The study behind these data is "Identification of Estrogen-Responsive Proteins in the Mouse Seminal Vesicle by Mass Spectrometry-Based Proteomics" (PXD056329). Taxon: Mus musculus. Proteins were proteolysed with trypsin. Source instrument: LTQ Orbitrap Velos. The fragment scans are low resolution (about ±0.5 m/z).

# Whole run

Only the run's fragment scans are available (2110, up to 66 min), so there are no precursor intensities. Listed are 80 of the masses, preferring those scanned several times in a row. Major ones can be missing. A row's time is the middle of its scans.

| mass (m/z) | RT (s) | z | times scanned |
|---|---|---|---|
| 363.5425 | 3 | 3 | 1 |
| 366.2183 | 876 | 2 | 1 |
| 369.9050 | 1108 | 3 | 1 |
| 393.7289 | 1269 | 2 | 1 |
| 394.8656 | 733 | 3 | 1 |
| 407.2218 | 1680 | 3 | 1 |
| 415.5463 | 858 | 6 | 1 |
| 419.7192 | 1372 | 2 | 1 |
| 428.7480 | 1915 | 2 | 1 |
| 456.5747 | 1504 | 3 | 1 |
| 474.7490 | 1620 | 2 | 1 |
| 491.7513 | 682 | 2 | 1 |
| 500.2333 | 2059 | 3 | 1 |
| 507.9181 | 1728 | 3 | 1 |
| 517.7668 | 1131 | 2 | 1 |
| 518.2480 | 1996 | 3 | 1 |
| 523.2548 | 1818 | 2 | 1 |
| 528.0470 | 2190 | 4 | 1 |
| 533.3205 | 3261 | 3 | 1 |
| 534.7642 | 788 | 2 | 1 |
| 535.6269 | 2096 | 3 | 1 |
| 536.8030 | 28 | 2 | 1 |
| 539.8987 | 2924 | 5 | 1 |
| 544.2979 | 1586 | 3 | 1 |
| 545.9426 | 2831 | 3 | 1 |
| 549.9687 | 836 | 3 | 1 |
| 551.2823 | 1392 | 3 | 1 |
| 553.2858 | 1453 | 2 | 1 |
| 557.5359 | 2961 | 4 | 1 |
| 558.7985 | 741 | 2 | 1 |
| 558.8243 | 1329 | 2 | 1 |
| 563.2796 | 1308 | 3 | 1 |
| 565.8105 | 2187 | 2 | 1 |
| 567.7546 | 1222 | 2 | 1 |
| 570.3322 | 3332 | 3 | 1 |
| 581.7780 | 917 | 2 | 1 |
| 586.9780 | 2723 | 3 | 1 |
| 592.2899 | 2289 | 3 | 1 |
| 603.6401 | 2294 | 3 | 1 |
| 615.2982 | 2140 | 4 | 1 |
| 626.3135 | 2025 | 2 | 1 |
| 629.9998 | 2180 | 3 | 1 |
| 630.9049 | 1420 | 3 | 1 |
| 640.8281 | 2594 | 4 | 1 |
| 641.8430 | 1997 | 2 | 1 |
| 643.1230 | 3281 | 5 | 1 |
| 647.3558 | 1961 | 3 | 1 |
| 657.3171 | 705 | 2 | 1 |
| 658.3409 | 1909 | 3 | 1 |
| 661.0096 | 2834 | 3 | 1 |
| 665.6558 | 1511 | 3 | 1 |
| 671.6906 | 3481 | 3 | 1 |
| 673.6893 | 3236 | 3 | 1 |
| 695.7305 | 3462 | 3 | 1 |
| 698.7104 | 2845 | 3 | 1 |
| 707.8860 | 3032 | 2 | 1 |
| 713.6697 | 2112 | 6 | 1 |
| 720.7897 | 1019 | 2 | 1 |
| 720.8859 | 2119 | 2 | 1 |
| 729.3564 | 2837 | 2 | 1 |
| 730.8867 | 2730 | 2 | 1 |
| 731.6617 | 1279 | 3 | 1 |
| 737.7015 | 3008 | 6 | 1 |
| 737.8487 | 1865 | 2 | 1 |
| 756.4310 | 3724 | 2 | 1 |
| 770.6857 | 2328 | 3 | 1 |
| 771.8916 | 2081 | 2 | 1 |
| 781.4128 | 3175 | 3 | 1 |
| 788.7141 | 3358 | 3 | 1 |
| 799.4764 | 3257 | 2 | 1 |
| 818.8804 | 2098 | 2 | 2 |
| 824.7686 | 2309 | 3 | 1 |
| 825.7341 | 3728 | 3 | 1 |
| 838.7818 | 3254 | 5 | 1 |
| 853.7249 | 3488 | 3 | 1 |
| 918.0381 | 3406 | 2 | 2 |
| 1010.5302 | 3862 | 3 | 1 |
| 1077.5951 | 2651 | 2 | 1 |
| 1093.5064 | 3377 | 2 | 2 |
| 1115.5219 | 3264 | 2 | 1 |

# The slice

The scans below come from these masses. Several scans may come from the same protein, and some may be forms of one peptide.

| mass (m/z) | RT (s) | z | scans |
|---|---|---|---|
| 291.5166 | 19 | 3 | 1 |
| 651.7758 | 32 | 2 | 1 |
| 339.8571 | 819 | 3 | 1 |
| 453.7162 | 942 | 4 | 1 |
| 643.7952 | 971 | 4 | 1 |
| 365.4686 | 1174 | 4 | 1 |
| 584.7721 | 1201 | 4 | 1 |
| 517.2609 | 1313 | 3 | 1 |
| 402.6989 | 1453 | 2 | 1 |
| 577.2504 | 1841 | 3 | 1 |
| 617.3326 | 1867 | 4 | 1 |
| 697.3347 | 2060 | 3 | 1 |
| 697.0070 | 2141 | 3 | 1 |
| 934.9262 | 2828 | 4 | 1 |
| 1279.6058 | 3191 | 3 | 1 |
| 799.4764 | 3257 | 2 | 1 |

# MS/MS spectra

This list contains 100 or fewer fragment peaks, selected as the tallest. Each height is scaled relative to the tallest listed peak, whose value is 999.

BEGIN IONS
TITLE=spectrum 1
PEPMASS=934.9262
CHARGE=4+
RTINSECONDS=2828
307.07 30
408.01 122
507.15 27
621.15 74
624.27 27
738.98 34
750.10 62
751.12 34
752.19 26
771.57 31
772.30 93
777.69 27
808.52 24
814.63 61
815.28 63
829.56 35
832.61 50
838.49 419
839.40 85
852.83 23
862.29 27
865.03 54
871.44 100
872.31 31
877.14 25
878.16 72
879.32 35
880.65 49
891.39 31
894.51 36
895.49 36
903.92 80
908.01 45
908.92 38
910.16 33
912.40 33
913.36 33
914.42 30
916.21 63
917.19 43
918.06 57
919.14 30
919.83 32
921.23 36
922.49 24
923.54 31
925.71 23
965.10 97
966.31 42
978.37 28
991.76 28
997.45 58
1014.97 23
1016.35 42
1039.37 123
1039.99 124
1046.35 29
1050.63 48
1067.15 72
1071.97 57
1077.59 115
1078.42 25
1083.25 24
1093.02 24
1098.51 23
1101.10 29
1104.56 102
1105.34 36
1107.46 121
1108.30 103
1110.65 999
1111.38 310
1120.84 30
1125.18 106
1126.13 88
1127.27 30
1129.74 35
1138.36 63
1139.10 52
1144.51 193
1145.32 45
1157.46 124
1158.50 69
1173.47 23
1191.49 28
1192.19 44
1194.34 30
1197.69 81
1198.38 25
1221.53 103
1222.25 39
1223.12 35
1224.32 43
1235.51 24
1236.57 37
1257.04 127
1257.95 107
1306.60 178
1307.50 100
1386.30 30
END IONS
Assigned peaks: no assignments
Peptide candidates: not identified

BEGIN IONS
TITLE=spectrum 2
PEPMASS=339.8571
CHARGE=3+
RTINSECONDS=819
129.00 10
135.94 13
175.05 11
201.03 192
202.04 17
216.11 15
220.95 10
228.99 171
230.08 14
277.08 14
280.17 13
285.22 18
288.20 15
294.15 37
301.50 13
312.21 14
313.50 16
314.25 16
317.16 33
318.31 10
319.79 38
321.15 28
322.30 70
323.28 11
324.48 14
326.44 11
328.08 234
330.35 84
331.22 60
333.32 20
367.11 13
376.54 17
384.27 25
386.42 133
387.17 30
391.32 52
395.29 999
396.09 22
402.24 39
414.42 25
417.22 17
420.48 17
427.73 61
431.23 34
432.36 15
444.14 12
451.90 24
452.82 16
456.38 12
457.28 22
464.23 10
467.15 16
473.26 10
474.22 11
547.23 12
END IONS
Assigned peaks: 317.16 is y3 +GLK; 431.23 is y4 +N; 395.29 is y7++ +KTE; 451.90 is y8++ +I; 228.99 is b2 +DI; 294.15 is b5++ +KTE; 386.42 is y7-H2O++; 201.03 is a2
Peptide candidates: {"DIKTENGLK": "very high, 99%"}
Protein: Murinoglobulin-1 (Mug1, P28665) (or a close relative)

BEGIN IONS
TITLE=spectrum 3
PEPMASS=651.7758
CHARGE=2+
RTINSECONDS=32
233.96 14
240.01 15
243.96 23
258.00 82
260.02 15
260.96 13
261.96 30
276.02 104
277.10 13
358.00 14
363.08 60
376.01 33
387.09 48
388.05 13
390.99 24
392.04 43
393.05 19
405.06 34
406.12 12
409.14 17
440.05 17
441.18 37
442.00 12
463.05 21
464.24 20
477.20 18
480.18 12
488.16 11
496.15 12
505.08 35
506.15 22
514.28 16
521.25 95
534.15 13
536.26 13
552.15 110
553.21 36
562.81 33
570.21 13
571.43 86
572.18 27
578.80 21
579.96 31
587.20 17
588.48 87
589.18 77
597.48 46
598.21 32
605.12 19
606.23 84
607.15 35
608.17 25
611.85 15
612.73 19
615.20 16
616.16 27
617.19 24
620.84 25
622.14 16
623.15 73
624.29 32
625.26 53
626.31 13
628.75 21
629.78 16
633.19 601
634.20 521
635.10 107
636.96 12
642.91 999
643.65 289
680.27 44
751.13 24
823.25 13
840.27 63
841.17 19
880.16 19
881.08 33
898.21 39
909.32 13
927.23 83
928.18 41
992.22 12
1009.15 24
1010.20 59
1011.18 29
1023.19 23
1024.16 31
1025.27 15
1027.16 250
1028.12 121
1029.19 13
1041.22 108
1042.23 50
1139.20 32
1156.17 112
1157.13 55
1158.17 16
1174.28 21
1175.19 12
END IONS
Assigned peaks: 276.02 is y2 +EK; 405.06 is y3 +E; 552.15 is y4 +F; 680.27 is y5 +K; 840.27 is y6 +C(+57.02); 927.23 is y7 +S; 1041.22 is y8 +N; 521.25 is y8++; 571.43 is y9++ +T; 261.96 is b2 +C(+57.02)T; 376.01 is b3 +N; 463.05 is b4 +S; 623.15 is b5 +C(+57.02); 751.13 is b6 +K; 898.21 is b7 +F; 1027.16 is b8 +E; 1156.17 is b9 +E; 258.00 is y2-H2O; 387.09 is y3-H2O; 243.96 is b2-H2O; 881.08 is b7-NH3; 1009.15 is b8-H2O; 1010.20 is b8-NH3; 1139.20 is b9-NH3; 642.91 is prec-H2O++; 643.65 is prec-NH3++; 406.12 is y3 isotope; 553.21 is y4 isotope; 624.29 is b5 isotope; 841.17 is y6 isotope; 928.18 is y7 isotope; 1011.18 is b8-NH3 isotope; 1028.12 is b8 isotope; 1042.23 is y8 isotope; 1157.13 is b9 isotope
Peptide candidates: {"C(+57.02)TNSC(+57.02)KFEEK": "very high, 99%"}
Protein: Prostate and testis expressed 6 (Pate6, Q9CQB8)

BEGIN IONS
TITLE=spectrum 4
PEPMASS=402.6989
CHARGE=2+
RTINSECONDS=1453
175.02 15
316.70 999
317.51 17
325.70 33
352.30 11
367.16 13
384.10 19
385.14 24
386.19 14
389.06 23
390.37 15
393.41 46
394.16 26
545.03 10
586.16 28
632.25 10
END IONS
Assigned peaks: 175.02 is y1 +R; 316.70 is y6++
Peptide candidates: {"DGSGANKR": "moderate, 65%"}
Protein: Proline dehydrogenase 1, mitochondrial (Prodh, Q9WU79), if the peptide is right

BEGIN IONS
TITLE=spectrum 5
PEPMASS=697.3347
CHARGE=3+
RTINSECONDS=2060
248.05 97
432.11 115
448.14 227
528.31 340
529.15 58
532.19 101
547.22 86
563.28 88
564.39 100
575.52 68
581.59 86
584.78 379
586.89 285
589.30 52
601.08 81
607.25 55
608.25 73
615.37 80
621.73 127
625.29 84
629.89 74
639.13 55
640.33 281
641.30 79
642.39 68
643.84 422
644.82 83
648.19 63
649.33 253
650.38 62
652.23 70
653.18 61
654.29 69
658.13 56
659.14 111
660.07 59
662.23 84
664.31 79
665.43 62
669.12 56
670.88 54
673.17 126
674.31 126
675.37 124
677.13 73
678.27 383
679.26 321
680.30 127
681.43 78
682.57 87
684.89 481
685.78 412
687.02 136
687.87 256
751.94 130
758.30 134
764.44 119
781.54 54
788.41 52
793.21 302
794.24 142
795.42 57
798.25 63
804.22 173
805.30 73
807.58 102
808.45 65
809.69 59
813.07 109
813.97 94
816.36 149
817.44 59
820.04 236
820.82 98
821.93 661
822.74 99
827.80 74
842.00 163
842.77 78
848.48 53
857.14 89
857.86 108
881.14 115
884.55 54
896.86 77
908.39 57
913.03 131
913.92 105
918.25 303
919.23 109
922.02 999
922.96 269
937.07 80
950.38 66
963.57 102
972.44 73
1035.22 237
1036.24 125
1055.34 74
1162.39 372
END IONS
Assigned peaks: 248.05 is y2 +TK; 448.14 is y4 +AE; 563.28 is y5 +D; 804.22 is y7 +LQ; 918.25 is y8 +N; 1055.34 is y9 +H; 528.31 is y9++; 584.78 is y10++ +I; 649.33 is y11++ +E; 607.25 is b4; 678.27 is b5 +A; 793.21 is b6 +N(+0.98); 1035.22 is b8 +EI; 586.89 is b9++ +H; 643.84 is b10++ +N; 764.44 is b12++ +LQ; 821.93 is b13++ +D; 857.14 is b14++ +A; 922.02 is b15++ +E; 972.44 is b16++ +T; 673.17 is y6-H2O; 794.24 is b6 isotope; 805.30 is y7 isotope; 919.23 is y8 isotope; 1036.24 is b8 isotope
Peptide candidates: {"RTWYAN(+0.98)EIHNLQDAETK": "high, 90%"}
Protein: Prostate and testis expressed 6 (Pate6, Q9CQB8)

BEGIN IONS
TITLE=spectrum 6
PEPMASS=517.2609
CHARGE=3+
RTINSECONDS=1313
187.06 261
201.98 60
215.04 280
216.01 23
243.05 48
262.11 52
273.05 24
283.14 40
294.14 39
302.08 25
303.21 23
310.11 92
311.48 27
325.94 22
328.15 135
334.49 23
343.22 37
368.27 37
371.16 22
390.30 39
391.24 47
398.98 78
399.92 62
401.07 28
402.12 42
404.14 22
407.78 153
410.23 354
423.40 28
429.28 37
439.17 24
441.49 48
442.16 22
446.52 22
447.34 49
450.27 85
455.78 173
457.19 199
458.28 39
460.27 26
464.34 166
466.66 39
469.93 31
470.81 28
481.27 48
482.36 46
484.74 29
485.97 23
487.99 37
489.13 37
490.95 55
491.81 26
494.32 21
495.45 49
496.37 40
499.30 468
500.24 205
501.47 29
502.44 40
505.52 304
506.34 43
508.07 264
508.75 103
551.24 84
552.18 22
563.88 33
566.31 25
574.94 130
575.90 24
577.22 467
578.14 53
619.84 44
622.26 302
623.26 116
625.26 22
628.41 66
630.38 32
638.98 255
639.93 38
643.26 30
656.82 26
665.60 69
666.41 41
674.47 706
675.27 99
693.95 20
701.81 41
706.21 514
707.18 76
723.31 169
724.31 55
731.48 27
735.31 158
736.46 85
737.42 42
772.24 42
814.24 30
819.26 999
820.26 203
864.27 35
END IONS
Assigned peaks: 294.14 is y2 +FK; 551.24 is y4 +QE; 622.26 is y5 +A; 735.31 is y6 +I; 574.94 is y9++ +RQE; 638.98 is y10++ +Q; 674.47 is y11++ +A; 450.27 is y11+++; 201.98 is b2 +SN; 273.05 is b3 +A; 407.78 is b7++; 464.34 is b8++ +I; 552.18 is y4 isotope; 623.26 is y5 isotope; 736.46 is y6 isotope
Peptide candidates: {"SNAQRQEIAQEFK at M+1": "high, 90%"}
Protein: Annexin A5 (Anxa5, P48036)

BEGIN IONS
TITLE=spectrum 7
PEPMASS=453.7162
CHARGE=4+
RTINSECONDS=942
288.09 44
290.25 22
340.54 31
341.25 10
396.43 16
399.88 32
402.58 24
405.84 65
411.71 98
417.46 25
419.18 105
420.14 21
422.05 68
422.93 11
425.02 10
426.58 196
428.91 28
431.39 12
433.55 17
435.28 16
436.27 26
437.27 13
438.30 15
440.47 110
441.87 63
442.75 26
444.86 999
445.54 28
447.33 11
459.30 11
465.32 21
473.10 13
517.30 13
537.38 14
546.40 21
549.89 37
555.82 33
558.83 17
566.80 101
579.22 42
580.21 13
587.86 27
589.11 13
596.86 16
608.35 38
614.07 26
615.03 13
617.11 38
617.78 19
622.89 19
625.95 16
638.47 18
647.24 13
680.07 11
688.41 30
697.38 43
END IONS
Assigned peaks: 288.09 is y2 +IR; 419.18 is y3 +M; 579.22 is y4 +C(+57.02); 566.80 is b10++; 697.38 is b12++ +TC(+57.02); 420.14 is y3 isotope; 580.21 is y4 isotope
Peptide candidates: {"KETC(+57.02)TTKPGETC(+57.02)MIR": "very high, 99%"}
Protein: Prostate and testis expressed 6 (Pate6, Q9CQB8)

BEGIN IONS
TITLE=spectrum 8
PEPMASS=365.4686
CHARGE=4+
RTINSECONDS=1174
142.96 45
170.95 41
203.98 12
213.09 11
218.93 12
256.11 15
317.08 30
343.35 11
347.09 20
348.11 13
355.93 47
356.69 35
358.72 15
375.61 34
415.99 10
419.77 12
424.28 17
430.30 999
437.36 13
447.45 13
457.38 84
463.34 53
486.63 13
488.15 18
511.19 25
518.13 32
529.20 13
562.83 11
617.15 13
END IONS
Assigned peaks: 317.08 is y3 +IGK; 463.34 is y13+++; 170.95 is b2 +AV; 142.96 is a2; 430.30 is y4 or y12+++
Peptide candidates: {"AVTSKGDKELLIGK": "very high, 99%"}
Protein: Fibrinogen alpha chain (Fga, E9PV24)

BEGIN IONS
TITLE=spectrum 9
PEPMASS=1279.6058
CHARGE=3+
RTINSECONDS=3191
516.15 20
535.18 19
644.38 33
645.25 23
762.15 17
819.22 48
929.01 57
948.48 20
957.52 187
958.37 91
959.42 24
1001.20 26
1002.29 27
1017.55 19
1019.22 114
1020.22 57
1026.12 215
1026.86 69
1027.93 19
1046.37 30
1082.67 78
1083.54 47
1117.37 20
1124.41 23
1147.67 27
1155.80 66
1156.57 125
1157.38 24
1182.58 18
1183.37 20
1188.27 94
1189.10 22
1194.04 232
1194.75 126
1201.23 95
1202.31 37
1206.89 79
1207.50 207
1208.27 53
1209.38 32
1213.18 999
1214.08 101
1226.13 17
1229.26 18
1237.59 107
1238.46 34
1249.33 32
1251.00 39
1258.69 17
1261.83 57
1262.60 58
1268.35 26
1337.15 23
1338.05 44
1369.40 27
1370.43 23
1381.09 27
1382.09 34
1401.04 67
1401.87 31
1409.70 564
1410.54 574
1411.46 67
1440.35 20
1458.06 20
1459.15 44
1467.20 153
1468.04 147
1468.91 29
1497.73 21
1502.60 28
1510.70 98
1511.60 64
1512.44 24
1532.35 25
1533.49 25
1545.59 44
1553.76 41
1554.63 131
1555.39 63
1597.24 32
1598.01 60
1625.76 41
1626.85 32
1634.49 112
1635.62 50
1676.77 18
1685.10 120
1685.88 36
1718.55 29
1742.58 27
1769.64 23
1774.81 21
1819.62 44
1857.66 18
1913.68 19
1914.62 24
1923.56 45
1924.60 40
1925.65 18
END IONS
Assigned peaks: 644.38 is y6; 957.52 is y17++; 1026.12 is y18++ +H; 1082.67 is y19++ +I; 1156.57 is y20++ +F; 1237.59 is y21++ +Y; 1381.09 is y24++ +SSL; 1409.70 is y25++ +G; 1467.20 is y26++ +N(+0.98); 1510.70 is y27++ +S; 1554.63 is y28++ +S; 1634.49 is y29++ +C(+57.02); 1685.10 is y30++ +T; 1194.04 is y32+++ +PN; 1213.18 is y33+++ +G; 1019.22 is b10; 1597.24 is b29++; 1774.81 is b32++ +KLN; 1188.27 is y32-H2O+++ or y32-NH3+++; 1207.50 is b33+++ or y33-NH3+++; 1020.22 is b10 isotope
Peptide candidates: {"SLGPNTC(+57.02)SSN(+0.98)GSSLYFIHGPNLYC(+57.02)YSSIDKLNAAK": "very high, 98%"}
Protein: Hemopexin (Hpx, Q91X72)

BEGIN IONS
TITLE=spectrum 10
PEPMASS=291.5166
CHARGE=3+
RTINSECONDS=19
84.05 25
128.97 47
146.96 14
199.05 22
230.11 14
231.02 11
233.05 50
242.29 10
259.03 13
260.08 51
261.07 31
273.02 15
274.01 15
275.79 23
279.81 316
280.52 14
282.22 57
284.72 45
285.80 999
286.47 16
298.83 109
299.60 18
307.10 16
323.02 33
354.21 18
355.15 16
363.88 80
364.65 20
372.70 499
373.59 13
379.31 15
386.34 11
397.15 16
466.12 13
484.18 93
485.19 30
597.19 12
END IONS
Assigned peaks: 260.08 is y2 +IK; 484.18 is y4 +SH; 372.70 is y6++ +FI; 128.97 is y1-H2O; 285.80 is prec-H2O+++; 485.19 is y4 isotope
Peptide candidates: {"KFISHIK": "very high, 99%"}
Protein: Complement C3 (C3, P01027)

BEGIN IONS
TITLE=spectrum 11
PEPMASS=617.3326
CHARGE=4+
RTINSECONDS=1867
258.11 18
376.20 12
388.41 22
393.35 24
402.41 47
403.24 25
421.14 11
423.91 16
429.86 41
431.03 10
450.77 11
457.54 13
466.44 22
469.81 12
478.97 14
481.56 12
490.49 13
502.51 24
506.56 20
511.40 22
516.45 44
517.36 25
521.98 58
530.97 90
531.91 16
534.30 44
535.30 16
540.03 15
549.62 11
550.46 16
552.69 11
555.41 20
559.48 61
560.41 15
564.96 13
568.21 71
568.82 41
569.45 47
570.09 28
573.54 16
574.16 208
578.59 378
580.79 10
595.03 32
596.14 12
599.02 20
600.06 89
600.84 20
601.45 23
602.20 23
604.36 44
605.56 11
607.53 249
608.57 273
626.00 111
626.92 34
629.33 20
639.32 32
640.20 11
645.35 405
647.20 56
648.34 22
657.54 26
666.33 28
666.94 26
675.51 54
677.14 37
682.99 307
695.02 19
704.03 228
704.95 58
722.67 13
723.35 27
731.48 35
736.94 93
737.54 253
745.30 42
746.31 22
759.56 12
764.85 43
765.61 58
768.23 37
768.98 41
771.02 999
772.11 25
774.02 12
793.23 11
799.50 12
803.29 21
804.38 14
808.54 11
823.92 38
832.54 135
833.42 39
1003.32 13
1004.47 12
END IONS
Assigned peaks: 511.40 is y4; 723.35 is y6 +PD; 626.00 is y11++; 675.51 is y12++ +V; 704.03 is y13++ +G; 832.54 is y15++ +QE; 607.53 is y16+++ +R; 645.35 is y17+++ +L; 682.99 is y18+++ +L; 737.54 is y19+++ +Y; 771.02 is y20+++ +T; 534.30 is b5; 530.97 is b9++; 600.06 is b11-H2O++; 535.30 is b5 isotope
Peptide candidates: {"GVTYLLRQEGVDGVQKPDVQHK": "very high, 99%"}
Protein: Alpha-1B-glycoprotein (A1bg, Q19LI2)

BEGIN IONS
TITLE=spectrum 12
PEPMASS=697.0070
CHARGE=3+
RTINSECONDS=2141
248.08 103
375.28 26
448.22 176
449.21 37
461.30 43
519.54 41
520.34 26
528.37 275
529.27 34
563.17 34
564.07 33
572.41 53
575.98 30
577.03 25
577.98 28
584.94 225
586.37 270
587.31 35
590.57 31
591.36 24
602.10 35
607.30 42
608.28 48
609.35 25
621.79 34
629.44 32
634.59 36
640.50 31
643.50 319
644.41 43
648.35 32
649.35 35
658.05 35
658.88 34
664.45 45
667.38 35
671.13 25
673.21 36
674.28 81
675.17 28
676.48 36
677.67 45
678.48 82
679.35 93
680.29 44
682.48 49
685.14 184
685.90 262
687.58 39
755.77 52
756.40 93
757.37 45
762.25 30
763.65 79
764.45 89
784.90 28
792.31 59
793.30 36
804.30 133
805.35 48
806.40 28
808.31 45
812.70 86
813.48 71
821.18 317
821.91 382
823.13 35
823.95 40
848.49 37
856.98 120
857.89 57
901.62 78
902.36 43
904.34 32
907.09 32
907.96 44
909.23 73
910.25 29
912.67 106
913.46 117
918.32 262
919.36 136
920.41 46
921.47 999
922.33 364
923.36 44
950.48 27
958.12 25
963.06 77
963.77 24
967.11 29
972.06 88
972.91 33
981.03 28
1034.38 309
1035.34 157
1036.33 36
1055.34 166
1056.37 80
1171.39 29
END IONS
Against scan 5, this peptide measures about 0.98 Da lighter. The peaks in common include scan 5's y2, y4, y5, y7, y8, y9, y9++ and y10++.
Assigned peaks: 248.08 is y2 +TK; 448.22 is y4 +AE; 563.17 is y5 +D; 804.30 is y7 +LQ; 918.32 is y8 +N; 1055.34 is y9 +H; 528.37 is y9++; 584.94 is y10++ +I; 792.31 is b6; 1034.38 is b8 +EI; 1171.39 is b9 +H; 586.37 is b9++; 643.50 is b10++ +N; 821.18 is b13++ +LQD; 856.98 is b14++ +A; 921.47 is b15++ +E; 972.06 is b16++ +T; 673.21 is y6-H2O; 674.28 is y6-NH3; 904.34 is b7-NH3; 449.21 is y4 isotope; 675.17 is y6-NH3 isotope; 793.30 is b6 isotope; 805.35 is y7 isotope; 919.36 is y8 isotope; 1035.34 is b8 isotope; 1056.37 is y9 isotope
Peptide candidates: {"RTWYANEIHNLQDAETK": "very high, 99%"}
Protein: Prostate and testis expressed 6 (Pate6, Q9CQB8)

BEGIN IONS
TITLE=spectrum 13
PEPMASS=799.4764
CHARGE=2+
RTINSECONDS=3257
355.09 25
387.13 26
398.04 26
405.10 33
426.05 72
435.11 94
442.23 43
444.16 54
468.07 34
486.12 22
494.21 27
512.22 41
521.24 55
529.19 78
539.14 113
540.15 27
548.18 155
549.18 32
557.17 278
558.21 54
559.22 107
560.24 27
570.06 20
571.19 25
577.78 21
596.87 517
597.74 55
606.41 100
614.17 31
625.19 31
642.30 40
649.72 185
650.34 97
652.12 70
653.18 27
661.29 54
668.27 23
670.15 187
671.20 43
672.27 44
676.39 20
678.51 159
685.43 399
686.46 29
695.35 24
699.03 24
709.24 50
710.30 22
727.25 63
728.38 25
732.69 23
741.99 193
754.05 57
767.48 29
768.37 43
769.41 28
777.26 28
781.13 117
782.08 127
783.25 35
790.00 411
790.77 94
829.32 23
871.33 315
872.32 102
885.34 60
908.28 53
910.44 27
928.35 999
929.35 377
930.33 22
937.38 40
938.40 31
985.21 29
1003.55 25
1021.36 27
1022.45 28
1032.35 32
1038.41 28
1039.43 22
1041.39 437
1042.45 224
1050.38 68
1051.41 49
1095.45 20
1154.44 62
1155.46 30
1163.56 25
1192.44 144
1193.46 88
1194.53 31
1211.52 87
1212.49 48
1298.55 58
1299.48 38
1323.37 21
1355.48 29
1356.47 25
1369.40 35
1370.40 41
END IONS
Assigned peaks: 435.11 is y3 +C(+57.02)KK; 548.18 is y4 +L; 661.29 is y5 +I; 871.33 is y7 +PL; 928.35 is y8 +G; 1041.39 is y9 +I; 1211.52 is y11 +GL; 606.41 is y11++; 1298.55 is y12 +S; 649.72 is y12++; 685.43 is y13++ +A; 741.99 is y14++ +I; 387.13 is b4; 444.16 is b5 +G; 557.17 is b6 +L; 670.15 is b7 +I; 727.25 is b8 +G; 937.38 is b10 +PL; 1050.38 is b11 +I; 1163.56 is b12 +L; 426.05 is b5-H2O; 539.14 is b6-H2O; 652.12 is b7-H2O; 709.24 is b8-H2O; 1032.35 is b11-H2O; 529.19 is a6; 1022.45 is a11; 790.00 is prec-H2O++; 540.15 is b6-H2O isotope; 549.18 is y4 isotope; 558.21 is b6 isotope; 653.18 is b7-H2O isotope; 671.20 is b7 isotope; 710.30 is b8-H2O isotope; 728.38 is b8 isotope; 872.32 is y7 isotope; 929.35 is y8 isotope; 1042.45 is y9 isotope; 1051.41 is b11 isotope; 1212.49 is y11 isotope; 1299.48 is y12 isotope
Peptide candidates: {"DIASGLIGPLILC(+57.02)KK": "high, 90%"}
Protein: Ceruloplasmin (Cp, Q61147)

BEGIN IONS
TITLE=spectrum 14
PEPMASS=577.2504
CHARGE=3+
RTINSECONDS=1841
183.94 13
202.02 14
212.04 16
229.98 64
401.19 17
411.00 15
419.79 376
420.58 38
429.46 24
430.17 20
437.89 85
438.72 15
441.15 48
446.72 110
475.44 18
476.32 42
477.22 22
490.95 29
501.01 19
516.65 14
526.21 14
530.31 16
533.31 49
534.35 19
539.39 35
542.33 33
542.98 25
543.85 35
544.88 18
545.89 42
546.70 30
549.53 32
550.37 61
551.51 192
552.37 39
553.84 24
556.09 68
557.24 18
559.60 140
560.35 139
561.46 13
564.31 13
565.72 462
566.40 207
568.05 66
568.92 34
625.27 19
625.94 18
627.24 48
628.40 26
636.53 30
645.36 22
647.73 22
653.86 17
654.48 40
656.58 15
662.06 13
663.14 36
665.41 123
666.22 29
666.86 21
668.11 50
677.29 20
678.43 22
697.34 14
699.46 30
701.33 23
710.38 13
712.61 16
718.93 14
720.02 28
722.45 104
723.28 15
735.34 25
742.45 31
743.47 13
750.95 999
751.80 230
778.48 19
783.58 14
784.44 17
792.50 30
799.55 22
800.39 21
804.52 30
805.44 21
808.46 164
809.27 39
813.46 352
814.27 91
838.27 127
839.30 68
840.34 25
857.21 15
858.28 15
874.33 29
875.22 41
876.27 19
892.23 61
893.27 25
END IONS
Assigned peaks: 441.15 is y3 +FM(+15.99)K; 627.24 is y4 +W; 838.27 is y6 +PN; 419.79 is y6++; 665.41 is y10++; 722.45 is y11++ +N; 750.95 is y12++ +G; 808.46 is y13++ +D; 229.98 is b2 +ND; 892.23 is b8; 446.72 is b8++; 628.40 is y4 isotope; 839.30 is y6 isotope; 893.27 is b8 isotope
Peptide candidates: {"NDGNYRGDPNWFM(+15.99)K": "very high, 99%"}
Protein: Transgelin (Tagln, P37804)

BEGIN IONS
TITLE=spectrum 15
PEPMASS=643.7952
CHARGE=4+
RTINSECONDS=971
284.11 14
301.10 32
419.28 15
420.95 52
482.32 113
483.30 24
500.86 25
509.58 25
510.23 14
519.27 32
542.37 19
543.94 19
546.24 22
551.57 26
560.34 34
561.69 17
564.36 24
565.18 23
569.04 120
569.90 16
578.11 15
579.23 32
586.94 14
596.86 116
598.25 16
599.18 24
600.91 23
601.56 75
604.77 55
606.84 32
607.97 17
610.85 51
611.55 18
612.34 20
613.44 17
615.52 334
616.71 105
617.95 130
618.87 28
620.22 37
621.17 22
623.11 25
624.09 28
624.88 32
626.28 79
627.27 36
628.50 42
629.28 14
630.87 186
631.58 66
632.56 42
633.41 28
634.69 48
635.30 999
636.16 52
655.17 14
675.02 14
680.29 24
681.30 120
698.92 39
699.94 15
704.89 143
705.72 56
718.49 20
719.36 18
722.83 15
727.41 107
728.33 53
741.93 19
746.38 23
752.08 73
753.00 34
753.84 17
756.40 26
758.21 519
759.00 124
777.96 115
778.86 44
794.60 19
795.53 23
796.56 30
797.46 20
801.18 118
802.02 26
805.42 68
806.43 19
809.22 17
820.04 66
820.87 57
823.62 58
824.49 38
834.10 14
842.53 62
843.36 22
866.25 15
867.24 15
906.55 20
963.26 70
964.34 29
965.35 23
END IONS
Assigned peaks: 579.23 is y4; 680.29 is y5 +T; 482.32 is y8++ +PGE; 596.86 is y10++ +TK; 727.41 is y12++ +C(+57.02)T; 777.96 is y13++ +T; 681.30 is y17+++; 704.89 is y18+++ +A; 758.21 is y19+++ +C(+57.02); 801.18 is y20+++ +E; 301.10 is b3 +NGE
Peptide candidates: {"NGEC(+57.02)ATKKETC(+57.02)TTKPGETC(+57.02)MIR": "very high, 99%"}
Protein: Prostate and testis expressed 6 (Pate6, Q9CQB8)

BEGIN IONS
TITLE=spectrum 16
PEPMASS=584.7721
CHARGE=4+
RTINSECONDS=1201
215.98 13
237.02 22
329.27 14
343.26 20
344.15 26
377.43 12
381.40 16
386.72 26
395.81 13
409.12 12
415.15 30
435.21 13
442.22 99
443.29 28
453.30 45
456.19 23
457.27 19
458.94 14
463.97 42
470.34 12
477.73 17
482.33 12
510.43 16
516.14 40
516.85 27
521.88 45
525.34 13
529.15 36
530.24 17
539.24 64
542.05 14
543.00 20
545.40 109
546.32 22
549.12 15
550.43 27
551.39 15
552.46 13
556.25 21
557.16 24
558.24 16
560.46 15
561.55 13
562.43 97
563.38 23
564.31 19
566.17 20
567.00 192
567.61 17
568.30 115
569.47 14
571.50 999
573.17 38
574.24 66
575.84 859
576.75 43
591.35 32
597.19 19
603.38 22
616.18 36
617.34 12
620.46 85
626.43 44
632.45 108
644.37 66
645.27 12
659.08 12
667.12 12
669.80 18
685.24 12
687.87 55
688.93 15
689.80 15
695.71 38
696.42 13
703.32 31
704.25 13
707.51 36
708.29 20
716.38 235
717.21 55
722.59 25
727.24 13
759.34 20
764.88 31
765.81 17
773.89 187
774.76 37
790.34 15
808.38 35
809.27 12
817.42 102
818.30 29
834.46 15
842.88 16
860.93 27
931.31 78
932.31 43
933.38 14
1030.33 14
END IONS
Assigned peaks: 644.37 is y11++; 687.87 is y12++ +S; 716.38 is y13++ +G; 773.89 is y14++ +D; 817.42 is y15++ +S; 545.40 is y15+++; 860.93 is y16++ +S; 632.45 is y18+++ +SS; 442.22 is b4; 568.30 is y16-H2O+++; 443.29 is b4 isotope
Peptide candidates: {"SKIISSSSDGSNMEGESSYSKR": "very high, 99%"}
Protein: Seminal vesicle secretory protein 4 (Svs4, P18419)

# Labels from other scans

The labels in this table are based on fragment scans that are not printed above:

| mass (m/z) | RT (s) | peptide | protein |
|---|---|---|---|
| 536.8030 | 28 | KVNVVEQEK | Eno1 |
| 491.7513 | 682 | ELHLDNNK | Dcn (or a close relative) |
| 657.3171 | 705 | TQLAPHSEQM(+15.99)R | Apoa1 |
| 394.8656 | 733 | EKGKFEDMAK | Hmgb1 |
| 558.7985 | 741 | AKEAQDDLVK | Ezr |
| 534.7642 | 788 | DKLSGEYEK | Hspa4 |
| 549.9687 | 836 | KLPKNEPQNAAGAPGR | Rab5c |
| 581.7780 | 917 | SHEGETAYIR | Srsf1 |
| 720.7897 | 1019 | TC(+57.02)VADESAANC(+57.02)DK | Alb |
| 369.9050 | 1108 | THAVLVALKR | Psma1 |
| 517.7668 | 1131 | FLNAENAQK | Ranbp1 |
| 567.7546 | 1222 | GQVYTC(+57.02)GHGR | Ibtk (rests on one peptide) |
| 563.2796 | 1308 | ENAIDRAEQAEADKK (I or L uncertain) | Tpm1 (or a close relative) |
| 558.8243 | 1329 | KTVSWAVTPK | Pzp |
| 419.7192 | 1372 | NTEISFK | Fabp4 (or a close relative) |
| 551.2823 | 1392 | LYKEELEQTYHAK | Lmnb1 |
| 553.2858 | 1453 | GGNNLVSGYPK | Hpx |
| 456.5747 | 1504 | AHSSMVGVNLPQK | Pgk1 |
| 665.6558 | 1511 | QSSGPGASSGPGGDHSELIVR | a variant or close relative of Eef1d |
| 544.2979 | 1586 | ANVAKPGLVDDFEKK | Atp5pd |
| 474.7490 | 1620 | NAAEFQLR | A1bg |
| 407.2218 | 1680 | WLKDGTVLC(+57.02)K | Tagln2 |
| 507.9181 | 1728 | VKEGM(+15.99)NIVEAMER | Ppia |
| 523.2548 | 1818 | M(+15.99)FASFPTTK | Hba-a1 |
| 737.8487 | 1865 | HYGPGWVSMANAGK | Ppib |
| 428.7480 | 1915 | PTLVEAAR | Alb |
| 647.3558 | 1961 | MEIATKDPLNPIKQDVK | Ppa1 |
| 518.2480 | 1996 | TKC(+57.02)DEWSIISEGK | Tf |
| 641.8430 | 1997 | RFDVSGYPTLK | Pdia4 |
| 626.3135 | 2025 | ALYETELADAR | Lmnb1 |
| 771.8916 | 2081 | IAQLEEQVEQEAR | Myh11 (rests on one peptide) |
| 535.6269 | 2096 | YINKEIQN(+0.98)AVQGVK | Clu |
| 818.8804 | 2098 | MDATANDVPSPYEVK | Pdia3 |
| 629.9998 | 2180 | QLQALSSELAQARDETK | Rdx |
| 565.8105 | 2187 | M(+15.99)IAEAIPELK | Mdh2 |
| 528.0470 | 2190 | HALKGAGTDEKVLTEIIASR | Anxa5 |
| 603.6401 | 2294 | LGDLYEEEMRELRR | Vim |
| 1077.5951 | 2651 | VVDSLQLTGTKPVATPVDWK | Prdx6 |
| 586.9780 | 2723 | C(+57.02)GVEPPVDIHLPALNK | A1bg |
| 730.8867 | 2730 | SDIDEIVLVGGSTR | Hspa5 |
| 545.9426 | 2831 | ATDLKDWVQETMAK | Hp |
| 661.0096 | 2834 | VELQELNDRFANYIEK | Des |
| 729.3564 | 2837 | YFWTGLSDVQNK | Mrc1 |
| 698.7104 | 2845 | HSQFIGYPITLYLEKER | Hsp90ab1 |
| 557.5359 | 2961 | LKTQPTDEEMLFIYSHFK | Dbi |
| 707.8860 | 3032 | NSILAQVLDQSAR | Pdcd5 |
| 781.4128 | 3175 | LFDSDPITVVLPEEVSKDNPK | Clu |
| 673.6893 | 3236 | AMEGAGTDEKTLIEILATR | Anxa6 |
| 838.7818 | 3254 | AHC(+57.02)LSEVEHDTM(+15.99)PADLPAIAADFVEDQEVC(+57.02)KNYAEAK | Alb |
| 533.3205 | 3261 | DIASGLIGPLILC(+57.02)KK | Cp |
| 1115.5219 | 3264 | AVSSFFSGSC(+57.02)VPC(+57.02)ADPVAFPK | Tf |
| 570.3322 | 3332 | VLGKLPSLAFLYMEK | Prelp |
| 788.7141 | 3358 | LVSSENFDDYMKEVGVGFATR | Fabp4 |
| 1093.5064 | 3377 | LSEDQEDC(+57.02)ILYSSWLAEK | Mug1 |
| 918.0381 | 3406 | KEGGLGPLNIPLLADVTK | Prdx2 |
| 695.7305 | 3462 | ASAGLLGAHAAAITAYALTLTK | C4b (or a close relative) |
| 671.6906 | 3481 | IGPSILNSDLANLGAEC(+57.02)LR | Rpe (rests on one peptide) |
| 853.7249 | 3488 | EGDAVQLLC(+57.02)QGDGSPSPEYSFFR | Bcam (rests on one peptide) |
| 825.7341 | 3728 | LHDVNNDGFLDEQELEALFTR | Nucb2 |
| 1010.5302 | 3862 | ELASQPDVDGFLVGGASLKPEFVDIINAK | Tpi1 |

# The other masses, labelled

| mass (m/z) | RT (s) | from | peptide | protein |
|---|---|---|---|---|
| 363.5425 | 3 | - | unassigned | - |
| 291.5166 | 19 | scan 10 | KFISHIK | C3 |
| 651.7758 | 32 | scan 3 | C(+57.02)TNSC(+57.02)KFEEK | Pate6 |
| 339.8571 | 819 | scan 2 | DIKTENGLK | Mug1 (or a close relative) |
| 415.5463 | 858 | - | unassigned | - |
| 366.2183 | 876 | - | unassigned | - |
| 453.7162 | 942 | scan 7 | KETC(+57.02)TTKPGETC(+57.02)MIR | Pate6 |
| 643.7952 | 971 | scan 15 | NGEC(+57.02)ATKKETC(+57.02)TTKPGETC(+57.02)MIR | Pate6 |
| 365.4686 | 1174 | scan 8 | AVTSKGDKELLIGK | Fga |
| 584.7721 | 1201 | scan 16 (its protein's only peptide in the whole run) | SKIISSSSDGSNMEGESSYSKR | Svs4 (rests on one peptide) |
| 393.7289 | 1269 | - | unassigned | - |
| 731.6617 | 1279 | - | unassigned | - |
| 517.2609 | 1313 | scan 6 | SNAQRQEIAQEFK at M+1 | Anxa5 |
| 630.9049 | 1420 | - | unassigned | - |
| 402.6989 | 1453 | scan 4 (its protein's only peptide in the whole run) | DGSGANKR (uncertain) | Prodh, if the peptide is right (rests on one peptide) |
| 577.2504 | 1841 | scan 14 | NDGNYRGDPNWFM(+15.99)K | Tagln |
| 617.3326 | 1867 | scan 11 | GVTYLLRQEGVDGVQKPDVQHK | A1bg |
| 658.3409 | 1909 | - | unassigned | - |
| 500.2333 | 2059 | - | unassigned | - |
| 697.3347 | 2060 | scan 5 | RTWYAN(+0.98)EIHNLQDAETK | Pate6 |
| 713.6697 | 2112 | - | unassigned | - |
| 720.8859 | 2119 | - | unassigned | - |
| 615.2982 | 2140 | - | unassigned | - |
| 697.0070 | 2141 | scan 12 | RTWYANEIHNLQDAETK | Pate6 |
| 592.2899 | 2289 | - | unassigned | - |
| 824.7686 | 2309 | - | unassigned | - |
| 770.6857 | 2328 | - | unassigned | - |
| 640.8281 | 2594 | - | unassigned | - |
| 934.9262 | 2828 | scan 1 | unassigned | - |
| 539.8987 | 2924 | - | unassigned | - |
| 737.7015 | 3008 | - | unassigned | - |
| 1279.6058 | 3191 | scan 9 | SLGPNTC(+57.02)SSN(+0.98)GSSLYFIHGPNLYC(+57.02)YSSIDKLNAAK | Hpx |
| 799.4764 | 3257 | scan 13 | DIASGLIGPLILC(+57.02)KK | Cp |
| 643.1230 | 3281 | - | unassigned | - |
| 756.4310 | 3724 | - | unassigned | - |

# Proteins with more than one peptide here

- Scans 3, 5, 7, 12 and 15: 4 peptides of Prostate and testis expressed 6 (Pate6, Q9CQB8). These scans cover residues 30-78 of its 106 residues.